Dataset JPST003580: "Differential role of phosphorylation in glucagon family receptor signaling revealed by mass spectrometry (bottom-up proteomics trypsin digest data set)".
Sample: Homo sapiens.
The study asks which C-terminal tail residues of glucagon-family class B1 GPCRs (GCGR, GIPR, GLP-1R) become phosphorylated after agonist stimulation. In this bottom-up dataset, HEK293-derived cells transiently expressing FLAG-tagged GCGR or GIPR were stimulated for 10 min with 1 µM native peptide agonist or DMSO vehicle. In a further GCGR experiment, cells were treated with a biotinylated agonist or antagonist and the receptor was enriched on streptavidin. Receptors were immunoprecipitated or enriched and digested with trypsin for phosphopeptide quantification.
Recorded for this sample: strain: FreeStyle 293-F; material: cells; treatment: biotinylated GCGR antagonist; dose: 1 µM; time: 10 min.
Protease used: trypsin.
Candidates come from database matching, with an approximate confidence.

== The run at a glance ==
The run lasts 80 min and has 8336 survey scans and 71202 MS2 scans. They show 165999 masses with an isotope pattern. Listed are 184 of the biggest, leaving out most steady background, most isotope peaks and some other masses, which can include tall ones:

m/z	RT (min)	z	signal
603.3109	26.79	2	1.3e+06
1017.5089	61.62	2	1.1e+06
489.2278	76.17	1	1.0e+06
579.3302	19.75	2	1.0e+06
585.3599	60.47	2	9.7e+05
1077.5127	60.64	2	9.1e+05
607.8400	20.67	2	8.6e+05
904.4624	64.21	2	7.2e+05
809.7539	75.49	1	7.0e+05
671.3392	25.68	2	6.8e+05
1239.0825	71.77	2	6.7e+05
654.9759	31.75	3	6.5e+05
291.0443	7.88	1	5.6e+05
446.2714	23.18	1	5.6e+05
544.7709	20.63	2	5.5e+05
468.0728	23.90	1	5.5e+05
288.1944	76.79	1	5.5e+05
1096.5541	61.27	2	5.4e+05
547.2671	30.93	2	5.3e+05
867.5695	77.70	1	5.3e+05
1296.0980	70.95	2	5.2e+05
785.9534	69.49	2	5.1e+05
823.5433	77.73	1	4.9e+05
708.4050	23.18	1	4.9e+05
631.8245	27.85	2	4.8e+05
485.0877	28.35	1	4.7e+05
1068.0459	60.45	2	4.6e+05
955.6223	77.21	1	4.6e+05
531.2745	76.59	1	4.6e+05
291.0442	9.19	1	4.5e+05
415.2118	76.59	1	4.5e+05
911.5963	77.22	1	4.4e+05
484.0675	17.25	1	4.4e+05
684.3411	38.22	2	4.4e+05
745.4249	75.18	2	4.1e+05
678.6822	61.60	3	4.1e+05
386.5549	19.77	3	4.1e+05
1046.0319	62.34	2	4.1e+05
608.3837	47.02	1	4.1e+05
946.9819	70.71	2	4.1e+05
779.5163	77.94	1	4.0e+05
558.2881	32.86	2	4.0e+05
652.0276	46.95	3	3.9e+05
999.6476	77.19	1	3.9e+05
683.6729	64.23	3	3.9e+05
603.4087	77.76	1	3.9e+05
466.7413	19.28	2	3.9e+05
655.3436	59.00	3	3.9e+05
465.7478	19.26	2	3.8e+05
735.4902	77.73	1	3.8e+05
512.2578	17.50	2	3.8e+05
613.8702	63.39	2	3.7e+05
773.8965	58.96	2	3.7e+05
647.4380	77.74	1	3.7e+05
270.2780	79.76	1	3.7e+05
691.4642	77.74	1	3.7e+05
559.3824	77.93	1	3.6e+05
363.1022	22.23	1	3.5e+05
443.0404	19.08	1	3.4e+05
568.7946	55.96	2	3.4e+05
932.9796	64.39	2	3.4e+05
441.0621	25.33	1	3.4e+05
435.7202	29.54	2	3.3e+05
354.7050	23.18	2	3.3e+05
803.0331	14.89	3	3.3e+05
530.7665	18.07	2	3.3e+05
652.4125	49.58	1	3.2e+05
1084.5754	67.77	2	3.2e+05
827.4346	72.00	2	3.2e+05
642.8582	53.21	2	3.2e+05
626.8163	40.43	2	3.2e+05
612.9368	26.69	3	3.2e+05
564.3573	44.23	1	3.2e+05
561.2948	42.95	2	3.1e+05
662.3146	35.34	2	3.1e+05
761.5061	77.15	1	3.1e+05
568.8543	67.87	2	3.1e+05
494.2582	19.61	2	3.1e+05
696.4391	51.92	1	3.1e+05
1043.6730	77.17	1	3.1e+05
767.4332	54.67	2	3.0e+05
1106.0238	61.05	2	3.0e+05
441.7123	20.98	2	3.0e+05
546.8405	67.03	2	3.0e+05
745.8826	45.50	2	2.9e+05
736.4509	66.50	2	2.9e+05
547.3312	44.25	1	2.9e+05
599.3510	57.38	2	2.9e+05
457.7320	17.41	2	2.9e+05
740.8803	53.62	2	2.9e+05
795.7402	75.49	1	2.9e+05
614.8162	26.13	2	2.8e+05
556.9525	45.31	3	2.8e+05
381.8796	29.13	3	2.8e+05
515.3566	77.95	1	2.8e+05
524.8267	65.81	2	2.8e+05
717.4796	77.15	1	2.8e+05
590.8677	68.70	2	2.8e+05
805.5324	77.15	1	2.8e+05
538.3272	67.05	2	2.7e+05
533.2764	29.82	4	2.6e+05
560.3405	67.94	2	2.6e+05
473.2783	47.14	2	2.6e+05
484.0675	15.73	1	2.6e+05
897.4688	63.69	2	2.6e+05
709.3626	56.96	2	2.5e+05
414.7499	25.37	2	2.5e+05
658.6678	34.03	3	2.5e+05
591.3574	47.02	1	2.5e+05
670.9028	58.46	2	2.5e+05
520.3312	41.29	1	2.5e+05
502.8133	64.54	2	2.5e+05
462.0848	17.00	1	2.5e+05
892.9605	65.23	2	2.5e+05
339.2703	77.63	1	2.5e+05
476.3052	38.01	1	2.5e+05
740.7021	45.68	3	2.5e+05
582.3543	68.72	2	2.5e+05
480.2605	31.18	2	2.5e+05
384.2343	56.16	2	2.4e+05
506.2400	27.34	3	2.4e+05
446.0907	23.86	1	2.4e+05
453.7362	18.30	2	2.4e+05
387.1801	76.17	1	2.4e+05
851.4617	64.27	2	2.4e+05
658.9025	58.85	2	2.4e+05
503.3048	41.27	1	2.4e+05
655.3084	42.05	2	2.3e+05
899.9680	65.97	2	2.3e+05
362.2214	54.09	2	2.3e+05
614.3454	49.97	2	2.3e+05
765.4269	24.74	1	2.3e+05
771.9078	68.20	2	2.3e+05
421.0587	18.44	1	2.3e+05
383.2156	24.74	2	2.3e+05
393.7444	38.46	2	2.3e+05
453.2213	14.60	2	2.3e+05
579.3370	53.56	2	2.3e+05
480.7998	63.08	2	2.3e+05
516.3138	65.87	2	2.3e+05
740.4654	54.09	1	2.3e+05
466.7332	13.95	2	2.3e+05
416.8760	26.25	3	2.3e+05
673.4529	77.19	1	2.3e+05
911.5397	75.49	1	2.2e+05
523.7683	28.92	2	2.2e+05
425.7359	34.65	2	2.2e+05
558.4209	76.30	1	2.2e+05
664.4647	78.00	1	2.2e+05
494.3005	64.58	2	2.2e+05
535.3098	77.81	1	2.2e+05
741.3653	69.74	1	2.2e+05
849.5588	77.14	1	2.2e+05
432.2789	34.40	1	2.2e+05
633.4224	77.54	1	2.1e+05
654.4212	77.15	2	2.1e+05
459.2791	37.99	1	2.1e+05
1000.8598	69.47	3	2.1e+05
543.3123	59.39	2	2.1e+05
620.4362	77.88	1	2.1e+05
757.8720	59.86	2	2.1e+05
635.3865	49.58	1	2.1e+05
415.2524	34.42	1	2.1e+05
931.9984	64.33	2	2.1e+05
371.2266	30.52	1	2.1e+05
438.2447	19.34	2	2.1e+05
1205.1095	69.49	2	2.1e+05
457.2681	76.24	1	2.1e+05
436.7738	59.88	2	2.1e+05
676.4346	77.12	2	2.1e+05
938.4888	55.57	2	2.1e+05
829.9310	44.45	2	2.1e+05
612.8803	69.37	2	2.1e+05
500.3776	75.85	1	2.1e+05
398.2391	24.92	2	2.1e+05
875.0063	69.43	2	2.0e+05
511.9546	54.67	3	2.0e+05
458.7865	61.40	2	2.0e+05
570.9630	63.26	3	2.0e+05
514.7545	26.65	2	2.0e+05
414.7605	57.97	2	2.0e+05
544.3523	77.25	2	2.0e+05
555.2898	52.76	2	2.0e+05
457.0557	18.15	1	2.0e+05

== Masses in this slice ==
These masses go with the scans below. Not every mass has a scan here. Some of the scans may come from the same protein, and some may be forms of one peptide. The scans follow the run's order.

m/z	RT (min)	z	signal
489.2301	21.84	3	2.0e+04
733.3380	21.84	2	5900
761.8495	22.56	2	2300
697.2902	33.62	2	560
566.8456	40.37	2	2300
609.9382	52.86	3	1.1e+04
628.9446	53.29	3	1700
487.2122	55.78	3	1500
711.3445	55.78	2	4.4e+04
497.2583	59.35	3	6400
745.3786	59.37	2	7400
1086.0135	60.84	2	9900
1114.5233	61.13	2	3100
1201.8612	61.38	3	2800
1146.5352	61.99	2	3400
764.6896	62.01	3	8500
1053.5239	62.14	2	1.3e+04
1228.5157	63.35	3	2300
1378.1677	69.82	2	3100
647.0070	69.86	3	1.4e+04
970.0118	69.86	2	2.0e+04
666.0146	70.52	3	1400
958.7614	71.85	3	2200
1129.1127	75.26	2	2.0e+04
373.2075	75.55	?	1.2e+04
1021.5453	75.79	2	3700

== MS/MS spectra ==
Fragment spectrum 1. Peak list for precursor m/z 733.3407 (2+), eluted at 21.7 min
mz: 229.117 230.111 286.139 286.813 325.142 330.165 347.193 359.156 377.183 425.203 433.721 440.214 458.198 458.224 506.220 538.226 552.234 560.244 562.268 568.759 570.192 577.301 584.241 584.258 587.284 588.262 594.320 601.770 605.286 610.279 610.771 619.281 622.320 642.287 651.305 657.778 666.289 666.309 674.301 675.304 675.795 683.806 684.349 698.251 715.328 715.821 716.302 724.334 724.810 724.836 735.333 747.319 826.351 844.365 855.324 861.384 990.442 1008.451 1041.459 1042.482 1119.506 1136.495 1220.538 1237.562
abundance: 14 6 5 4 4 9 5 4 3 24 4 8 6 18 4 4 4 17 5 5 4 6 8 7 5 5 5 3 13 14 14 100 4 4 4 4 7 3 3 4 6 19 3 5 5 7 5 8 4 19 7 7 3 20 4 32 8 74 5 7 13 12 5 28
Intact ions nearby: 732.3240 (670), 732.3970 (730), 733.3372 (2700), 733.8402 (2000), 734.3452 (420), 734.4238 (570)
First choice: VETQFQNGHYDK
How sure: 0.99
Competing matches: none
Matched peaks: 619.281 = y5; 1008.451 = y8; 861.384 = y7; 1237.562 = y10; 425.203 = y3; 844.365 = y7-NH3; 683.806 = y11(2+); 458.224 = b4; 560.244 = y9-NH3(2+); 610.279 = y10-H2O(2+); 610.771 = y10-NH3(2+); 229.117 = b2; 605.286 = b5; 1136.495 = y9; 330.165 = b3; 990.442 = y8-H2O; 440.214 = b4-H2O; 724.334 = precursor-H2O(2+); 577.301 = a5; 230.111 = internal TQ; 588.262 = b5-NH3; 716.302 = y6-NH3; 1041.459 = b9; 568.759 = y9(2+); 1220.538 = y10-NH3; 587.284 = b5-H2O; 562.268 = y4; 359.156 = internal ETQ; 506.220 = internal ETQF; 377.183 = internal TQF

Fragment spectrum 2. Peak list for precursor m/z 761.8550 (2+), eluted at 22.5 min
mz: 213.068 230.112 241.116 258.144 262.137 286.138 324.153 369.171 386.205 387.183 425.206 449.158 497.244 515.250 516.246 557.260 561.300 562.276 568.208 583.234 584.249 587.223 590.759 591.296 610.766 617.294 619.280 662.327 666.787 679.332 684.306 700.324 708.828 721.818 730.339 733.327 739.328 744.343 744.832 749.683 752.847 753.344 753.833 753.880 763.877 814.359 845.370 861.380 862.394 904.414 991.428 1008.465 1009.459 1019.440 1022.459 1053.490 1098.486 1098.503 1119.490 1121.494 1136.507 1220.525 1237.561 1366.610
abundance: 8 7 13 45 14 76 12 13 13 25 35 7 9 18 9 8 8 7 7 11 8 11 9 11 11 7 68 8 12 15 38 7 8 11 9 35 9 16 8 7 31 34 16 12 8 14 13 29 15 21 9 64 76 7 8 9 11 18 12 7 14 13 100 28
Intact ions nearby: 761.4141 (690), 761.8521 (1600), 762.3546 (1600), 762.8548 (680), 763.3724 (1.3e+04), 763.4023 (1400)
Compared with scan 1, this peptide measures about 57.03 Da heavier. The peaks in common include that scan's y3, y5, y7, y8, y9 and y10. Moved by the same mass: scan 1's b2 to 286.138, b4 to 515.250, b5 to 662.327, b9 to 1098.503.
First choice: (cam)-VETQFQNGHYDK
How sure: 0.90
Competing matches: none
Matched peaks: 1237.561 = y10; 286.138 = b2; 619.280 = y5; 1008.465 = y8; 258.144 = a2; 733.327 = y6; 425.206 = y3; 753.344 = precursor-NH3(2+); 752.847 = precursor-H2O(2+); 861.380 = y7; 1366.610 = y11; 387.183 = b3; 904.414 = b7; 515.250 = b4; 1098.503 = b9; 262.137 = y2; 1136.507 = y9; 1220.525 = y10-NH3; 369.171 = b3-H2O; 1119.490 = y9-NH3; 610.766 = y10-NH3(2+); 497.244 = b4-H2O; 991.428 = y8-NH3; 662.327 = b5; 230.112 = internal TQ

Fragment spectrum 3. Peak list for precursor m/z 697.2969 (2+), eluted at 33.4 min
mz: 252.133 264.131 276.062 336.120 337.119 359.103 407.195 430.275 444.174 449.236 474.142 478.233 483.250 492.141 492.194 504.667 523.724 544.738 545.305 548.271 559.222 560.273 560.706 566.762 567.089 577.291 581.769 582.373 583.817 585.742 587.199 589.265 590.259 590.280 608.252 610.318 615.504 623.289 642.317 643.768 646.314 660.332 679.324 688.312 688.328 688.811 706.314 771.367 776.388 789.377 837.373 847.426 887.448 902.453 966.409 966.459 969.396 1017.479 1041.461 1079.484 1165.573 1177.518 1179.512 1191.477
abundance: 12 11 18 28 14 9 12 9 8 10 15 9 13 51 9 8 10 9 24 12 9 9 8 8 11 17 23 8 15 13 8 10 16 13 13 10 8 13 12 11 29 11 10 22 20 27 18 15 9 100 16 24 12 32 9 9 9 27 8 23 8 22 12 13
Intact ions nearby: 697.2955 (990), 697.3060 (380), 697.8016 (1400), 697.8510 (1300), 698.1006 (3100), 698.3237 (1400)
First choice: TDC(cam)DIEDDRLAA
How sure: 0.99
Competing matches: none
Matched peaks: 789.377 = y7; 492.141 = b4; 902.453 = y8; 1017.479 = y9; 545.305 = y5; 1177.518 = y10; 771.367 = y7-H2O; 608.252 = b10-H2O(2+); 642.317 = y6-H2O; 643.768 = b11-H2O(2+); 660.332 = y6; 589.265 = y10(2+); 359.103 = b3-H2O; 430.275 = y4; 560.706 = b9(2+)

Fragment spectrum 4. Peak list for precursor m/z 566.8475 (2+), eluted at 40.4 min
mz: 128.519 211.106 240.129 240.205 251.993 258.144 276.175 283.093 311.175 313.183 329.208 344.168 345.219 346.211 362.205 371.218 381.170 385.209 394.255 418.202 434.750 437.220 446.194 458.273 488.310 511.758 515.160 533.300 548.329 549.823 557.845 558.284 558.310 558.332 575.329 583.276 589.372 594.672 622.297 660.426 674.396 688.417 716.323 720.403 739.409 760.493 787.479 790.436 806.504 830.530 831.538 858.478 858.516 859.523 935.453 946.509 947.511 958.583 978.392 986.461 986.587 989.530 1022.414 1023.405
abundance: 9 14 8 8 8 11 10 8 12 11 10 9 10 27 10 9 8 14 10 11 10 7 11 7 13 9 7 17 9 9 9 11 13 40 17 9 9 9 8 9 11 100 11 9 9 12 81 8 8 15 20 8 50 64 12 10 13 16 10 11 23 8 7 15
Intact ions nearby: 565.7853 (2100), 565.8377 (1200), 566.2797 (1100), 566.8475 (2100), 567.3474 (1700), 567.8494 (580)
First choice: no peptide assigned

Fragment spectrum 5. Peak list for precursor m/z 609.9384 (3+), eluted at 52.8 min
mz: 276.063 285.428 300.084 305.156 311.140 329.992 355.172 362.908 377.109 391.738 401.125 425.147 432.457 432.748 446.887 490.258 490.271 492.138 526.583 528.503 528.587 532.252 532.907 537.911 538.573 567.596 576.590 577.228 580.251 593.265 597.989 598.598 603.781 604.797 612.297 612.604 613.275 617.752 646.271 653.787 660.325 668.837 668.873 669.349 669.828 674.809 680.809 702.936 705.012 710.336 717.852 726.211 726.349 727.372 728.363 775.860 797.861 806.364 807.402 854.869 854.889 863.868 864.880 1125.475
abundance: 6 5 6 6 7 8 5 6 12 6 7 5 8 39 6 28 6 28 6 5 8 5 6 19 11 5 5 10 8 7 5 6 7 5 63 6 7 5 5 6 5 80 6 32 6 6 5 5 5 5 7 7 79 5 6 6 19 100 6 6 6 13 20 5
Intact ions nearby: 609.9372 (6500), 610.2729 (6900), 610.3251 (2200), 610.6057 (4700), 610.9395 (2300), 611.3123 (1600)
First choice: TDC(cam)DIEDDRLAAMFR
How sure: 0.99
Competing matches: none
Matched peaks: 806.364 = y13(2+); 668.837 = y11(2+); 726.349 = y12(2+); 612.297 = y10(2+); 432.748 = y7(2+); 490.258 = y8(2+); 492.138 = b4; 537.911 = y13(3+); 797.861 = y13-NH3(2+); 863.868 = y14(2+); 377.109 = b3; 603.781 = y10-NH3(2+); 305.156 = y2-NH3; 854.869 = y14-H2O(2+); 276.063 = internal DC(cam); 660.325 = y11-NH3(2+)

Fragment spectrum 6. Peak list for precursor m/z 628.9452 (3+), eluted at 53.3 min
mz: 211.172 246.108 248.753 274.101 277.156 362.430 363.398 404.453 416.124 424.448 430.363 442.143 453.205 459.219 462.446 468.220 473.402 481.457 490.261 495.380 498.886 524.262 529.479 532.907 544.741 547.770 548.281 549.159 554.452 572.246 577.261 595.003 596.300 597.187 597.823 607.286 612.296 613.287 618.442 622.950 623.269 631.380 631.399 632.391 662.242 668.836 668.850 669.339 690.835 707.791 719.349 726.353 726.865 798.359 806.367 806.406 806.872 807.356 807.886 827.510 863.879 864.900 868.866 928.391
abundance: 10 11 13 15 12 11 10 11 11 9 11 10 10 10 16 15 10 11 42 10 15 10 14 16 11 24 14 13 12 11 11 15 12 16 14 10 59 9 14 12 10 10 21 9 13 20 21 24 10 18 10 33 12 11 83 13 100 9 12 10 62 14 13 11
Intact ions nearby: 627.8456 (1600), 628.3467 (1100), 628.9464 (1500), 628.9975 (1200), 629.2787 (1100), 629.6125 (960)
Relative to scan 5, this peptide measures about 57.02 Da heavier. Recurring here: that scan's y8(2+), y10(2+), y11(2+), y12(2+), y13(2+) and y14(2+). Shifted by that mass: scan 5's b4 to 549.159.
First choice: (cam)-TDC(cam)DIEDDRLAAMFR
How sure: 0.85
Competing matches: none
Matched peaks: 806.872 = y13(2+) 13C; 806.367 = y13(2+); 863.879 = y14(2+); 612.296 = y10(2+); 490.261 = y8(2+); 726.353 = y12(2+); 669.339 = y11(2+) 13C; 547.770 = y9(2+); 668.836 = y11(2+); 707.791 = b12-H2O(2+); 274.101 = b2; 549.159 = b4; 662.242 = b5; 622.950 = precursor-H2O(3+); 246.108 = a2; 416.124 = b3-H2O; 623.269 = precursor-NH3(3+); 524.262 = y4

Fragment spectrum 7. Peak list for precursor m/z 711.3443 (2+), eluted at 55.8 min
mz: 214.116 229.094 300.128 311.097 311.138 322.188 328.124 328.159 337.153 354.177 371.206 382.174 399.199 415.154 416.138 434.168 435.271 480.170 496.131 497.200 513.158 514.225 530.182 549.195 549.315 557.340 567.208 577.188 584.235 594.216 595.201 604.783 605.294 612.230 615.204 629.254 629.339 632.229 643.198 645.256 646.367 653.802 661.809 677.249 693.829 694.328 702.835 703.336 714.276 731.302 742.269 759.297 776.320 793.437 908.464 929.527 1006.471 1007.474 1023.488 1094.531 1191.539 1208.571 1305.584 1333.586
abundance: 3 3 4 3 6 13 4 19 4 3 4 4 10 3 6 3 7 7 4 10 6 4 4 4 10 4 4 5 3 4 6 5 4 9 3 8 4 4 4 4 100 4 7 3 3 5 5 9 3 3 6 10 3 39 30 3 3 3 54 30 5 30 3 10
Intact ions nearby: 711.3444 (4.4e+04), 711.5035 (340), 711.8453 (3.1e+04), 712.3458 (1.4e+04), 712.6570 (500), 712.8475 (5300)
First choice: VNNADDFPNLFR
How sure: 0.99
Competing matches: none
Matched peaks: 646.367 = y5; 1023.488 = y8; 793.437 = y6; 1208.571 = y10; 1094.531 = y9; 908.464 = y7; 328.159 = b3; 322.188 = y2; 399.199 = b4; 497.200 = b5-NH3; 549.315 = y4; 759.297 = b7-NH3; 612.230 = b6-NH3; 629.254 = b6; 661.809 = y11(2+); 435.271 = y3; 311.138 = b3-NH3; 416.138 = internal NADD; 604.783 = y10(2+); 1191.539 = y10-NH3; 702.835 = precursor-NH3(2+); 629.339 = y5-NH3; 300.128 = internal NNA; 382.174 = b4-NH3; 514.225 = b5; 371.206 = a4; 229.094 = internal NN; 214.116 = b2; 1305.584 = y11-NH3; 1007.474 = y8-NH3 13C; 776.320 = b7; 1006.471 = y8-NH3

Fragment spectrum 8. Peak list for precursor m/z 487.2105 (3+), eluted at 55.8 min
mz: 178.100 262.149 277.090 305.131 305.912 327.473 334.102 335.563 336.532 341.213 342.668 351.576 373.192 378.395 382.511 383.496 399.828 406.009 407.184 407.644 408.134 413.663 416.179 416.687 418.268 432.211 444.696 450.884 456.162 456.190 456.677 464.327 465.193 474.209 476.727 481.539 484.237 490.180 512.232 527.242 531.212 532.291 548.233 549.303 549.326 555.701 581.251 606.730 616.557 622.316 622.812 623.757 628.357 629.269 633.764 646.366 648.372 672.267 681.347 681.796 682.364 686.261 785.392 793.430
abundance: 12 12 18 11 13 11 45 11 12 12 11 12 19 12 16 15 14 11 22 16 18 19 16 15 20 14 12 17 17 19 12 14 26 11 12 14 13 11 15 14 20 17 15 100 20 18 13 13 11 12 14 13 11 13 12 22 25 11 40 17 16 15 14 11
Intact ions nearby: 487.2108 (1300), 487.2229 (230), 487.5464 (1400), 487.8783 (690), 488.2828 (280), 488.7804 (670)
First choice: VNNADDFPNLFR with a calcium ion in place of two protons (+37.947 Da); the site is not settled
How sure: 0.40
Competing matches: none
Matched peaks: 646.366 = y5; 531.212 = y8(2+); 532.291 = y4-NH3; 416.179 = y10(3+); 481.539 = precursor-NH3(3+); 623.757 = y10(2+); 672.267 = y11-NH3(2+); 793.430 = y6

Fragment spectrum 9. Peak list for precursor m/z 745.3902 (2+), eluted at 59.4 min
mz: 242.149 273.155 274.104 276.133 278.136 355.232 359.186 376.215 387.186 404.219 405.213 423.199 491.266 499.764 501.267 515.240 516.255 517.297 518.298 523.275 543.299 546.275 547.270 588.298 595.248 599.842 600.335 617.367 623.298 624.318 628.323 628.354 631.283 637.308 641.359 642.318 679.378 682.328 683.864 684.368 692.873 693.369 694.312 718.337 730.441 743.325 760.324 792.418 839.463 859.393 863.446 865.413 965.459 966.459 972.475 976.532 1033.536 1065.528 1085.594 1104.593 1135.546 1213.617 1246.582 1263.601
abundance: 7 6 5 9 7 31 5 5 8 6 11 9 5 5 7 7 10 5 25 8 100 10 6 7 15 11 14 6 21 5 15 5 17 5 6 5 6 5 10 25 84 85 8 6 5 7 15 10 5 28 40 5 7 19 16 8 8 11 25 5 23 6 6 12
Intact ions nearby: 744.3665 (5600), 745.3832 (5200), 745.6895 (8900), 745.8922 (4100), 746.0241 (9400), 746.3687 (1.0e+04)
First choice: LIQYIVEDGGHVF
How sure: 0.99
Competing matches: none
Matched peaks: 355.232 = b3; 859.393 = y8; 518.298 = b4; 1135.546 = y10; 623.298 = y11-H2O(2+); 631.283 = y6; 972.475 = y9; 760.324 = y7; 1263.601 = y11; 405.213 = internal IQY; 516.255 = y5; 501.267 = b4-NH3; 1246.582 = y11-NH3; 730.441 = b6

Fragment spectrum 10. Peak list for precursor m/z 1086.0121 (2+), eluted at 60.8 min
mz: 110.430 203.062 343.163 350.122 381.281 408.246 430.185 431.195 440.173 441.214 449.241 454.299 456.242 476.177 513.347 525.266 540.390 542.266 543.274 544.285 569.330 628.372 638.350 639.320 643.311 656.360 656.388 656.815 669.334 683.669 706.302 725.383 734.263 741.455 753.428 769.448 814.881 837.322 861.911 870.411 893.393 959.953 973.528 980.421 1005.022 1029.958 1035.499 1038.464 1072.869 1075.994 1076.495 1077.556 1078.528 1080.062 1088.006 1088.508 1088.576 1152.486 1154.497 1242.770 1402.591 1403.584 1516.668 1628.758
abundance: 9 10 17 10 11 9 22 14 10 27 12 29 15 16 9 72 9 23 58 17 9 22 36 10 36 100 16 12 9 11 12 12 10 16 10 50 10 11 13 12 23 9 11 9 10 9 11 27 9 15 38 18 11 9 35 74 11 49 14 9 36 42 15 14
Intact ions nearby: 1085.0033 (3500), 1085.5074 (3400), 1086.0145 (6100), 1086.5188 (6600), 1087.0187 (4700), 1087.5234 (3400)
First choice: LSDGGLLLSYDGSSYTTYMK
How sure: 0.99
Competing matches: none
Matched peaks: 656.360 = b7; 525.266 = b6-H2O; 543.274 = b6; 769.448 = b8; 1152.486 = y10; 1403.584 = y12 13C; 1402.591 = y12; 643.311 = y5; 638.350 = b7-H2O; 441.214 = y3; 893.393 = y7; 542.266 = y4; 430.185 = b5; 343.163 = internal DGGL; 1628.758 = y14; 814.881 = y14(2+); 980.421 = y8

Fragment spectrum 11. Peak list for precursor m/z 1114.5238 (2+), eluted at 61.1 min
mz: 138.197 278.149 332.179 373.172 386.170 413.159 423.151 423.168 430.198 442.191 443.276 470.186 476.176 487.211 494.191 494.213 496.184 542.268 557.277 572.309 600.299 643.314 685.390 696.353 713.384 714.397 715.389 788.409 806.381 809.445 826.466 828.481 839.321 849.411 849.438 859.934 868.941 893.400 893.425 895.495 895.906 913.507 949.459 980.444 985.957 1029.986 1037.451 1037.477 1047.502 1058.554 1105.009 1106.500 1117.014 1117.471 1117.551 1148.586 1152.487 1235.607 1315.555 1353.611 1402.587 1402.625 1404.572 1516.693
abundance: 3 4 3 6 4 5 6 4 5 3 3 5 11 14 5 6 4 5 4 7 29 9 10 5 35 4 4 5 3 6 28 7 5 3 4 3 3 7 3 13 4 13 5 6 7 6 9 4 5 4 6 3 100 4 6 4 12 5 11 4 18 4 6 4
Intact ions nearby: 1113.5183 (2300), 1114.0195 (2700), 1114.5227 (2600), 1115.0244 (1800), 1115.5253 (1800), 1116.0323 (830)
Compared with scan 10, the neutral mass is about 57.02 Da heavier. Shared peaks include that scan's y4, y5, y7, y10 and y12. Moved by the same mass: scan 10's b5 to 487.211, b6 to 600.299, b7 to 713.384, b8 to 826.466, y8 to 1037.451 (y9 here).
First choice: (cam)-LSDGGLLLSYDGSSYTTYMK
How sure: 0.75
Competing matches: none
Matched peaks: 713.384 = b7; 600.299 = b6; 826.466 = b8; 1402.587 = y12; 487.211 = b5; 895.495 = b9-H2O; 913.507 = b9; 1152.487 = y10; 1315.555 = y11; 685.390 = a7; 643.314 = y5; 1037.451 = y9; 985.957 = y18(2+); 893.400 = y7; 373.172 = b3; 423.151 = internal SYDG; 980.444 = y8; 542.268 = y4; 430.198 = b4; 278.149 = y2; 1058.554 = b10-H2O; 806.381 = y6

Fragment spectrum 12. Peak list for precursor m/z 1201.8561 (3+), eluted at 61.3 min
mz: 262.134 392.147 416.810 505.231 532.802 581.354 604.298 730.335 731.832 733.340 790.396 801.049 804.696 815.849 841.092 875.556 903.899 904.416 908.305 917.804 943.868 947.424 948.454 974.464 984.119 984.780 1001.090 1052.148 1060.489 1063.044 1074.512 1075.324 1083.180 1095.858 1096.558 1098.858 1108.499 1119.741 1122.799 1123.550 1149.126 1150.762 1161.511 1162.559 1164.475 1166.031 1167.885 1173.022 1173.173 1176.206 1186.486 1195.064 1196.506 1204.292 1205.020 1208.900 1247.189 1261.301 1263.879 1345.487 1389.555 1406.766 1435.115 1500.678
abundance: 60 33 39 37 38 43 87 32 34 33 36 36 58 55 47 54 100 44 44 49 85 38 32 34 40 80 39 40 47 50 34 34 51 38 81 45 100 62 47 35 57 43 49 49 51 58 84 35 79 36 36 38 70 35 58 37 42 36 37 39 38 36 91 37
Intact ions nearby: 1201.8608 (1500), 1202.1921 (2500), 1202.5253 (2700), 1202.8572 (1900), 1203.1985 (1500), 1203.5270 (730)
First choice: IFDEVMGC(cam)FSDSPPQSPTFPEAGHTSLYDEDK
How sure: 0.60
Competing matches: none
Matched peaks: 903.899 = y16(2+); 1108.499 = y20(2+); 1435.115 = y26(2+); 604.298 = b5; 947.424 = y17(2+); 505.231 = b4; 1186.486 = b10

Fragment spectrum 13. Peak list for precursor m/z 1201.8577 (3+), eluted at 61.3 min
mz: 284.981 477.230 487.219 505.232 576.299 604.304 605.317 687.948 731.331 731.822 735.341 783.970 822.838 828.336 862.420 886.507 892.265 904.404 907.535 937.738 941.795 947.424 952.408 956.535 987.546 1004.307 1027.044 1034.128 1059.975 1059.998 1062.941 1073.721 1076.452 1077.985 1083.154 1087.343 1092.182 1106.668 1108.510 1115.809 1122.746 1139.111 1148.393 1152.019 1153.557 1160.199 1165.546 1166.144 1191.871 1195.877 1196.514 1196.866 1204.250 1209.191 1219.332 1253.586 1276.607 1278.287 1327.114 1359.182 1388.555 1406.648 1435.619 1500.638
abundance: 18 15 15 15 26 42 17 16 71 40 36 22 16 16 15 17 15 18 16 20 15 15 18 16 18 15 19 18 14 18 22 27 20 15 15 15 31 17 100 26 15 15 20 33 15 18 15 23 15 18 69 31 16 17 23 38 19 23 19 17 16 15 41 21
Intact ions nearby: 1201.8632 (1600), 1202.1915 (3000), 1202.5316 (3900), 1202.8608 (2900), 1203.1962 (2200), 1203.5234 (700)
First choice: IFDEVMGC(cam)FSDSPPQSPTFPEAGHTSLYDEDK
How sure: 0.90
Competing matches: none
Matched peaks: 1108.510 = y20(2+); 731.331 = y13(2+); 604.304 = b5; 735.341 = b6; 1152.019 = y21(2+); 1500.638 = y27(2+); 952.408 = b8; 1195.877 = precursor-H2O(3+); 1388.555 = b12; 487.219 = b4-H2O; 947.424 = y17(2+); 505.232 = b4; 1059.975 = y19(2+)

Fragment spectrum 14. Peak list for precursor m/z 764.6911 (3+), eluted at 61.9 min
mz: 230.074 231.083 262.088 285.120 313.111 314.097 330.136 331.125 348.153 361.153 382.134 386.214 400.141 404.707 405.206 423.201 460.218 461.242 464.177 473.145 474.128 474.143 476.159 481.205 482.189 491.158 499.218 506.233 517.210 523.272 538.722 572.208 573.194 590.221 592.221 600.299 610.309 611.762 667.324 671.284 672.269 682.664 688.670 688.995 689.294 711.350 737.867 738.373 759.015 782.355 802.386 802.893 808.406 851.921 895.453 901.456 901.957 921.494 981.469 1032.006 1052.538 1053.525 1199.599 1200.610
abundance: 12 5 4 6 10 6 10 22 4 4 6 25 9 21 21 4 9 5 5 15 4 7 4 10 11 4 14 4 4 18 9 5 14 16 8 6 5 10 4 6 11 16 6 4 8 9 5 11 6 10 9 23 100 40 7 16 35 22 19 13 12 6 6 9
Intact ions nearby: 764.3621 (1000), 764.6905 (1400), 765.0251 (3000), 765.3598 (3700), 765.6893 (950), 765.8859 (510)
First choice: DNTC(cam)VVEFQFMLPTSHPNR
How sure: 0.99
Competing matches: none
Matched peaks: 808.406 = y7; 851.921 = y14(2+); 901.957 = y15(2+) 13C; 386.214 = y3; 331.125 = b3; 921.494 = y8; 405.206 = y7(2+) 13C; 404.707 = y7(2+); 981.469 = y16(2+); 523.272 = y4; 901.456 = y15(2+); 590.221 = b5; 473.145 = b4-H2O; 573.194 = b5-NH3; 1032.006 = y17(2+); 230.074 = b2; 1052.538 = y9; 672.269 = b6-NH3; 313.111 = b3-H2O; 711.350 = y6; 1200.610 = y10 13C; 802.386 = y13(2+); 689.294 = b6; 759.015 = precursor-NH3(3+); 1199.599 = y10; 671.284 = b6-H2O; 314.097 = b3-NH3; 600.299 = y10(2+); 572.208 = b5-H2O; 610.309 = y5; 461.242 = y8(2+); 737.867 = y12(2+); 491.158 = b4; 474.128 = b4-NH3; 361.153 = internal TC(cam)V; 262.088 = internal TC(cam); 423.201 = internal FQF

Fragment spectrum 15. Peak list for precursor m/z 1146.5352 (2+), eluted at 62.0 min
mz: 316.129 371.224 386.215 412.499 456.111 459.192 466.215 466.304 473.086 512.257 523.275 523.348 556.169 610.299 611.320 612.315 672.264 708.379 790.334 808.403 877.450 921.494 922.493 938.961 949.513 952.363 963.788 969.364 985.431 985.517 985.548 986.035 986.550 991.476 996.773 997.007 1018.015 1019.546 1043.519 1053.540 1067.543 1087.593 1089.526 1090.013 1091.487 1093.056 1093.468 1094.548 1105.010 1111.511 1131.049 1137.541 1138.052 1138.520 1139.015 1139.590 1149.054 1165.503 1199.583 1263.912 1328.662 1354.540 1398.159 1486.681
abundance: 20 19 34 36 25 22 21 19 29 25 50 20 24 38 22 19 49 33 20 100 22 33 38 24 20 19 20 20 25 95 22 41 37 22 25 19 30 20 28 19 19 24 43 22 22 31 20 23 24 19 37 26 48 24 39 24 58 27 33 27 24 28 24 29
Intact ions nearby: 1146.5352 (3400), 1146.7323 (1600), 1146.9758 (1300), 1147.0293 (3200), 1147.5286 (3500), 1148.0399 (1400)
The same neutral mass as scan 14, in a different charge state and at about the same time. Shared peaks include scan 14's y3, y4, y5, y7, y8 and y10.
First choice: DNTC(cam)VVEFQFMLPTSHPNR
How sure: 0.90
Competing matches: none
Matched peaks: 808.403 = y7; 523.275 = y4; 672.264 = b6-NH3; 1138.052 = precursor-H2O(2+) 13C; 610.299 = y5; 922.493 = y8 13C; 386.215 = y3; 921.494 = y8; 1199.583 = y10; 1354.540 = b11-NH3; 1137.541 = precursor-H2O(2+); 1093.468 = b9

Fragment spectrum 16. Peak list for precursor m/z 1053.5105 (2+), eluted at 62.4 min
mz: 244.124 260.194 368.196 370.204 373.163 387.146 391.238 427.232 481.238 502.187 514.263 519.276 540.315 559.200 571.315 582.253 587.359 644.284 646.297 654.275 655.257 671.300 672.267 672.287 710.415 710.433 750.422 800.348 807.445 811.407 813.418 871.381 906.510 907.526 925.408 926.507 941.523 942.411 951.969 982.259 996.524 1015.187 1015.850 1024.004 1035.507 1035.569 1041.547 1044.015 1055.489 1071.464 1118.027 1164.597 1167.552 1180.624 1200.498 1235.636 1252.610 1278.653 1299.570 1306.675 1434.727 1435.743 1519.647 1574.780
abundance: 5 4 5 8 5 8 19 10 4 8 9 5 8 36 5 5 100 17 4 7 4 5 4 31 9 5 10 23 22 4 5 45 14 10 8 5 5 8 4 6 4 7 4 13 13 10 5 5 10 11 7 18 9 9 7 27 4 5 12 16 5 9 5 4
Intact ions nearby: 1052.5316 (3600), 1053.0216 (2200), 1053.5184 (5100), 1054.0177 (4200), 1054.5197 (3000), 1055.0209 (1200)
First choice: (cam)-DVDDGLQAAEEVGYPVMIK
How sure: 0.70
Competing matches: none
Matched peaks: 587.359 = y5; 871.381 = b8; 559.200 = b5; 672.287 = b6; 1235.636 = y11; 800.348 = b7; 807.445 = y7; 391.238 = y3; 1164.597 = y10; 644.284 = a6; 1306.675 = y12; 906.510 = y8; 1299.570 = b12; 1071.464 = b10; 750.422 = y6; 1035.569 = y9; 387.146 = b3; 942.411 = b9; 654.275 = b6-H2O; 1200.498 = b11; 1434.727 = y13; 1519.647 = b14; 260.194 = y2

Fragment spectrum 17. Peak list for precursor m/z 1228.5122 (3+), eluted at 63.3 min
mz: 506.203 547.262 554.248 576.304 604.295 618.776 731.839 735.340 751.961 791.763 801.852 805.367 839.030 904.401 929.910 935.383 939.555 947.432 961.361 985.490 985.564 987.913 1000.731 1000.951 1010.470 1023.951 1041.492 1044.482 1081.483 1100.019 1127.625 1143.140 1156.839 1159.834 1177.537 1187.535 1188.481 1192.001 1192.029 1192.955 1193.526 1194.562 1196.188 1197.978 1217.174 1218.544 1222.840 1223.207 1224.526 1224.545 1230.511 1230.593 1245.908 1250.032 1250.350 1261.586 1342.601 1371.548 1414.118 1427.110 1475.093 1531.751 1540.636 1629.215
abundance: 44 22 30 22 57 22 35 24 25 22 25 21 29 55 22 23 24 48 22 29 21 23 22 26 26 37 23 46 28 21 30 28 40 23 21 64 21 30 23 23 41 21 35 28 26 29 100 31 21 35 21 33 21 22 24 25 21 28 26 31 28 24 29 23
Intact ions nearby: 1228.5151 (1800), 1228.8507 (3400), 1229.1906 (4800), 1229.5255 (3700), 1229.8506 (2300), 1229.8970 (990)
First choice: IFDEVMGC(cam)FSDS(ph)PPQSPTFPEAGHTSLYDEDK
How sure: 0.15
Competing matches: IFDEVMGC(cam)FSDSPPQSPTFPEAGHTS(ph)LYDEDK [0.10]
The fragments leave the site open.
Matched peaks, taking the likeliest candidate: 1222.840 = precursor-NH3(3+); 604.295 = b5; 947.432 = y17(2+); 506.203 = y4; 554.248 = y9(2+); 1192.001 = y21(2+); 1218.544 = y11-NH3; 1540.636 = y27(2+); 1475.093 = y26(2+); 735.340 = b6; 576.304 = a5; 1100.019 = y20-NH3(2+)

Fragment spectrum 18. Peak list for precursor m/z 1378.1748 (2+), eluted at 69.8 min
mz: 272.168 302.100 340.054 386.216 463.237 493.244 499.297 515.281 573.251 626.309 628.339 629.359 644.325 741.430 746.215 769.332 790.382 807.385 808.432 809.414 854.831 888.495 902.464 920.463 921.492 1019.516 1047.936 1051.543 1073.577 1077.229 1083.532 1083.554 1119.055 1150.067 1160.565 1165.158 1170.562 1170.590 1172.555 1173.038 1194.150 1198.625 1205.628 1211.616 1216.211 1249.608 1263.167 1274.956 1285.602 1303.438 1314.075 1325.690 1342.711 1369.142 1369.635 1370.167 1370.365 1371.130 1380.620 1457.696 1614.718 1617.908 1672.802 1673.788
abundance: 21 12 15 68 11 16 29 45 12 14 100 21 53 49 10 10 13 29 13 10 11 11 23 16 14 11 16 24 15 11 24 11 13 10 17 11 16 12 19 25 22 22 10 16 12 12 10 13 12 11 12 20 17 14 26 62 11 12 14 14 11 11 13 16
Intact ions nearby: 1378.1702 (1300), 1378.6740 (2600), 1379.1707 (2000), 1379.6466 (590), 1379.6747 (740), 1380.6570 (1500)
First choice: VSAGTVEYLYSQDGSFYFLELNPR
How sure: 0.99
Competing matches: none
Matched peaks: 628.339 = y5; 386.216 = y3; 644.325 = b7; 741.430 = y6; 515.281 = b6; 807.385 = b8; 499.297 = y4; 1369.635 = precursor-NH3(2+); 1051.543 = y8; 1083.532 = b10; 902.464 = b9-H2O; 1198.625 = y9; 272.168 = y2; 1170.562 = b11; 920.463 = b9; 626.309 = b7-H2O; 1457.696 = y12; 1369.142 = precursor-H2O(2+); 1672.802 = y14; 1249.608 = y21(2+); 888.495 = y7

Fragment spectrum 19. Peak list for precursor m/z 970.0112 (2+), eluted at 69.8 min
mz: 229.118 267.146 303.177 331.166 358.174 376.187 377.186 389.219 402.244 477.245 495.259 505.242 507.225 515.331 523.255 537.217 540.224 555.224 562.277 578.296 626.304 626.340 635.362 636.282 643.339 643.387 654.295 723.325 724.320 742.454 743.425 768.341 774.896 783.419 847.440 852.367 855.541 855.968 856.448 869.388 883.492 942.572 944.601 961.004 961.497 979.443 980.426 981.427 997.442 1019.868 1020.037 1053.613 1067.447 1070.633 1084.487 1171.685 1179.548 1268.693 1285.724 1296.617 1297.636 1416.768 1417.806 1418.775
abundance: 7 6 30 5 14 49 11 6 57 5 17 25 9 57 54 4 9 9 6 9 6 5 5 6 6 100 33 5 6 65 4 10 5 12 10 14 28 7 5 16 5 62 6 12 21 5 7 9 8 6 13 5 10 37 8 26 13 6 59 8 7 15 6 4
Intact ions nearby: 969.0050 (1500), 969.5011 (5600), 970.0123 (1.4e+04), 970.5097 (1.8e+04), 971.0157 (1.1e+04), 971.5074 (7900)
First choice: EVFFMNTQSIVQLVQR
How sure: 0.99
Competing matches: none
Matched peaks: 643.387 = y5; 742.454 = y6; 942.572 = y8; 1285.724 = y11; 402.244 = y3; 515.331 = y4; 523.255 = b4; 376.187 = b3; 1070.633 = y9; 654.295 = b5; 303.177 = y2; 855.541 = y7; 1171.685 = y10; 505.242 = b4-H2O; 961.497 = precursor-NH3(2+); 495.259 = a4; 869.388 = b7; 1416.768 = y12; 852.367 = b7-NH3; 358.174 = b3-H2O; 1179.548 = b10-H2O; 961.004 = precursor-H2O(2+); 1067.447 = b9-NH3; 847.440 = y14-NH3(2+); 768.341 = b6; 540.224 = internal FFMN; 1084.487 = b9; 997.442 = b8; 1296.617 = b11; 229.118 = b2; 980.426 = b8-NH3; 626.304 = a5; 636.282 = b5-H2O; 1268.693 = y11-NH3; 979.443 = b8-H2O; 1053.613 = y9-NH3

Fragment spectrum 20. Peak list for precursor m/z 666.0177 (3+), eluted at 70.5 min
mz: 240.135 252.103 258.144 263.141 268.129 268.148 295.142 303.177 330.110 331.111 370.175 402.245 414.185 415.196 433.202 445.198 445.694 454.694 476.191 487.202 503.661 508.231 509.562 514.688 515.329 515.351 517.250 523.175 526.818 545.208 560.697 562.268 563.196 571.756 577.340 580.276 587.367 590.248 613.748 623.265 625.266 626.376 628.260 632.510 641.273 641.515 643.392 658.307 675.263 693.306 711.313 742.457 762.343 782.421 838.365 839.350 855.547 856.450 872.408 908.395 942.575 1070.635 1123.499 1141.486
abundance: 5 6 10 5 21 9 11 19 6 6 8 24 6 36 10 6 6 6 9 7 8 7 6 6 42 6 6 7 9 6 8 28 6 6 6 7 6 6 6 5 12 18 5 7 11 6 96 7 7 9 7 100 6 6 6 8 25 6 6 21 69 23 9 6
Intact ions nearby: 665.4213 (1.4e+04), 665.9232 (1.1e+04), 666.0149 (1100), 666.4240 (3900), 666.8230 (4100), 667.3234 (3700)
First choice: E(cam)VFFMNTQSIVQLVQR
How sure: 0.35
Competing matches: (cam)-EVFFMNTQSIVQLVQR [0.15]
The fragments leave the site open.
Matched peaks, taking the likeliest candidate: 742.457 = y6; 643.392 = y5; 942.575 = y8; 515.329 = y4; 415.196 = b3-H2O; 562.268 = b4-H2O; 855.547 = y7; 402.245 = y3; 1070.635 = y9; 268.129 = b2-H2O; 908.395 = b7-H2O; 303.177 = y2; 295.142 = internal FF; 433.202 = b3; 258.144 = a2; 693.306 = b5-H2O; 526.818 = y9-H2O(2+); 1123.499 = b9-H2O; 580.276 = b4; 711.313 = b5; 782.421 = y13(2+); 1141.486 = b9; 577.340 = y10-H2O(2+)

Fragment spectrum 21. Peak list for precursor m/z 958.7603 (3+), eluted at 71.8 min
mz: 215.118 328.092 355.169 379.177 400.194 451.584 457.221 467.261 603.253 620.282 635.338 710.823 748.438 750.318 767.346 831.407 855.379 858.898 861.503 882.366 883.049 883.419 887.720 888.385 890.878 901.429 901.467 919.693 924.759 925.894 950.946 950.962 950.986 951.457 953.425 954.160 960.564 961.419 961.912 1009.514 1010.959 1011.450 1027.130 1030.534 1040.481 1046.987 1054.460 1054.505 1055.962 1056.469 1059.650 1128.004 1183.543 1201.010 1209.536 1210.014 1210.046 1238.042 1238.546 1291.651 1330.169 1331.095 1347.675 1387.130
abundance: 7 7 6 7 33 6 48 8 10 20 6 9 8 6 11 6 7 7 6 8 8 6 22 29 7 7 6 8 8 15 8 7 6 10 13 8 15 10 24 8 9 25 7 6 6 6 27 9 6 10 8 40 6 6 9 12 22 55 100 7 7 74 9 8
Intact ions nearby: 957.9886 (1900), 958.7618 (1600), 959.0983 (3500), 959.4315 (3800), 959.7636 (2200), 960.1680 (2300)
First choice: NVWGYFSVAAAGGLHEFADSQFGHC(cam)F
How sure: 0.90
Competing matches: none
Matched peaks: 1238.546 = y23(2+) 13C; 1331.095 = y24(2+); 1238.042 = y23(2+); 457.221 = b4; 1128.004 = y21(2+); 400.194 = b3; 1054.460 = y20(2+); 887.720 = y24(3+); 1210.046 = y22(2+) 13C; 620.282 = b5; 925.894 = y17(2+); 767.346 = b6; 961.419 = y18(2+); 603.253 = b5-NH3; 1209.536 = y22(2+); 1010.959 = y19(2+); 882.366 = y7; 750.318 = b6-NH3; 1201.010 = y22-NH3(2+); 1040.481 = b20(2+)

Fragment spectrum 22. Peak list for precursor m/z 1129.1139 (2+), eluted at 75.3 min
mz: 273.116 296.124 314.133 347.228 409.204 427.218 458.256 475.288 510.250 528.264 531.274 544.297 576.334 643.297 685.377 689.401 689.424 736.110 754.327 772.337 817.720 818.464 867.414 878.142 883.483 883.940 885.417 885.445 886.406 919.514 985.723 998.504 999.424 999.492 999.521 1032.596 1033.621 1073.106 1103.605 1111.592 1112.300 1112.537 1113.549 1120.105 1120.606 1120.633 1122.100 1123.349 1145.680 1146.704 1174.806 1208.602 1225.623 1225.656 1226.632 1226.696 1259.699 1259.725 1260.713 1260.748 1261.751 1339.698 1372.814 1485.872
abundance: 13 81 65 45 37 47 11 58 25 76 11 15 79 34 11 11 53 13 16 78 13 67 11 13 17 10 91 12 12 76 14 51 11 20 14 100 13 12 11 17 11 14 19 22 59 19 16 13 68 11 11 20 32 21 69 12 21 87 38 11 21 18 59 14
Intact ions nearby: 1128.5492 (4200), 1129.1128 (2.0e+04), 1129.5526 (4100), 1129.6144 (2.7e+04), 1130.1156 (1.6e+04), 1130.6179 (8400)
First choice: DPTLTDELLNILTELTQLSK
How sure: 0.99
Competing matches: none
Matched peaks: 1032.596 = y9; 885.417 = b8; 1259.725 = y11; 296.124 = b3-H2O; 576.334 = y5; 772.337 = b7; 919.514 = y8; 528.264 = b5; 1145.680 = y10; 818.464 = y7; 314.133 = b3; 1372.814 = y12; 1120.606 = precursor-NH3(2+); 475.288 = y4; 689.424 = y6; 998.504 = b9; 427.218 = b4; 347.228 = y3; 409.204 = b4-H2O; 643.297 = b6; 1225.623 = b11; 510.250 = b5-H2O; 1120.105 = precursor-H2O(2+); 1208.602 = b11-NH3; 754.327 = b7-H2O; 1112.537 = b10; 1485.872 = y13; 867.414 = b8-H2O; 458.256 = y4-NH3

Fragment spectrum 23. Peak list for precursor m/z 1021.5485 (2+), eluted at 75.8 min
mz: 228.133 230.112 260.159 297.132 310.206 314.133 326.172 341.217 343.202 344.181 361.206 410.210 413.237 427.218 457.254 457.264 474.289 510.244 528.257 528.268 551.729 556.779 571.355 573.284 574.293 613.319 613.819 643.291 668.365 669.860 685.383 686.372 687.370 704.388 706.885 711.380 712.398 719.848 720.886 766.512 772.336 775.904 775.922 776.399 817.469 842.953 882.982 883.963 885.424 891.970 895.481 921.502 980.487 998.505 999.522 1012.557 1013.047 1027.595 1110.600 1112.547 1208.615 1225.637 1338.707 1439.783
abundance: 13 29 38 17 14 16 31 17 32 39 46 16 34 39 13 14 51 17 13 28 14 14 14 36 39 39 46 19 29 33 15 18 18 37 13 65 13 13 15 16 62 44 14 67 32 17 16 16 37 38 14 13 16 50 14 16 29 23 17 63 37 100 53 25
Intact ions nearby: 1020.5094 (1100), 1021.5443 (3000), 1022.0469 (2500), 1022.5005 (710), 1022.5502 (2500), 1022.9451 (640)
Relative to scan 22, this peptide measures about 215.13 Da lighter. Recurring here: scan 22's b4, b5, b6, b7, b8, b9, b10 and b11. Shifted by that mass: that scan's y4 to 260.159 (y2 here), y5 to 361.206 (y3 here), y6 to 474.289 (y4 here), y8 to 704.388 (y6 here), y9 to 817.469 (y7 here).
First choice: DPTLTDELLNILTELTQL
How sure: 0.99
Competing matches: none
Matched peaks: 1225.637 = b11; 1112.547 = b10; 772.336 = b7; 1338.707 = b12; 474.289 = y4; 998.505 = b9; 361.206 = y3; 427.218 = b4; 344.181 = y3-NH3; 260.159 = y2; 704.388 = y6; 885.424 = b8; 1208.615 = b11-NH3; 413.237 = internal PTLT; 817.469 = y7; 343.202 = y3-H2O; 1013.047 = precursor-NH3(2+); 230.112 = internal TQ; 528.268 = b5; 1439.783 = b13; 643.291 = b6; 686.372 = y6-H2O; 341.217 = internal LLN; 1012.557 = precursor-H2O(2+); 980.487 = b9-H2O; 314.133 = b3; 457.264 = y4-NH3; 228.133 = internal LN

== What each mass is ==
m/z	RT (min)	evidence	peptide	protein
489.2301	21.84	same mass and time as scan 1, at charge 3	VETQFQNGHYDK	ACACA
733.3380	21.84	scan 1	VETQFQNGHYDK	ACACA
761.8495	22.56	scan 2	(cam)-VETQFQNGHYDK	ACACA
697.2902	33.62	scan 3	TDC(cam)DIEDDRLAA	ACACA
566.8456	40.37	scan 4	unlabelled	-
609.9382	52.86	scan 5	TDC(cam)DIEDDRLAAMFR	ACACA
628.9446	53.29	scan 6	(cam)-TDC(cam)DIEDDRLAAMFR	ACACA
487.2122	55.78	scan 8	VNNADDFPNLFR + a calcium ion in place of two protons (+37.947 Da) (site open) (only a guess)	ACACA, if the peptide is right
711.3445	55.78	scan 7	VNNADDFPNLFR	ACACA
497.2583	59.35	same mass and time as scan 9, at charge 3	LIQYIVEDGGHVF	ACACA
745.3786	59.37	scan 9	LIQYIVEDGGHVF	ACACA
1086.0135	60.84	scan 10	LSDGGLLLSYDGSSYTTYMK	ACACA
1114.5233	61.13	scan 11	(cam)-LSDGGLLLSYDGSSYTTYMK (uncertain)	ACACA, if the peptide is right
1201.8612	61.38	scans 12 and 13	IFDEVMGC(cam)FSDSPPQSPTFPEAGHTSLYDEDK	ACACA
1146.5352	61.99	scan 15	DNTC(cam)VVEFQFMLPTSHPNR	ACACA
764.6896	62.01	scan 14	DNTC(cam)VVEFQFMLPTSHPNR	ACACA
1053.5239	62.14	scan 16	(cam)-DVDDGLQAAEEVGYPVMIK (uncertain)	ACACA, if the peptide is right
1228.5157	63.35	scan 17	IFDEVMGC(cam)FSDS(ph)PPQSPTFPEAGHTSLYDEDK (only a guess)	ACACA, if the peptide is right
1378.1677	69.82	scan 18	VSAGTVEYLYSQDGSFYFLELNPR	ACACA
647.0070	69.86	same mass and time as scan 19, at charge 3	EVFFMNTQSIVQLVQR	ACACA
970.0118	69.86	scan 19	EVFFMNTQSIVQLVQR	ACACA
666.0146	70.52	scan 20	E(cam)VFFMNTQSIVQLVQR (only a guess)	ACACA, if the peptide is right
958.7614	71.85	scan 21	NVWGYFSVAAAGGLHEFADSQFGHC(cam)F	ACACA
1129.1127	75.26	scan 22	DPTLTDELLNILTELTQLSK	ACACA
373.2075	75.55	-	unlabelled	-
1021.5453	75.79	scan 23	DPTLTDELLNILTELTQL	ACACA

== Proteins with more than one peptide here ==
- Scans 1, 2, 3, 5, 6, 7, 9, 10, 13, 14, 15, 18, 19, 21, 22 and 23: 13 peptides of Acetyl-CoA carboxylase 1 (ACACA, Q13085). These scans cover residues 324-335, 418-441, 536-561, 709-728, 762-774, 959-974, 997-1008, 1052-1071, 1173-1191, 1248-1279 and 1295-1309 of its 2346 residues. Scans 8, 11, 12, 16, 17 and 20 may belong here too.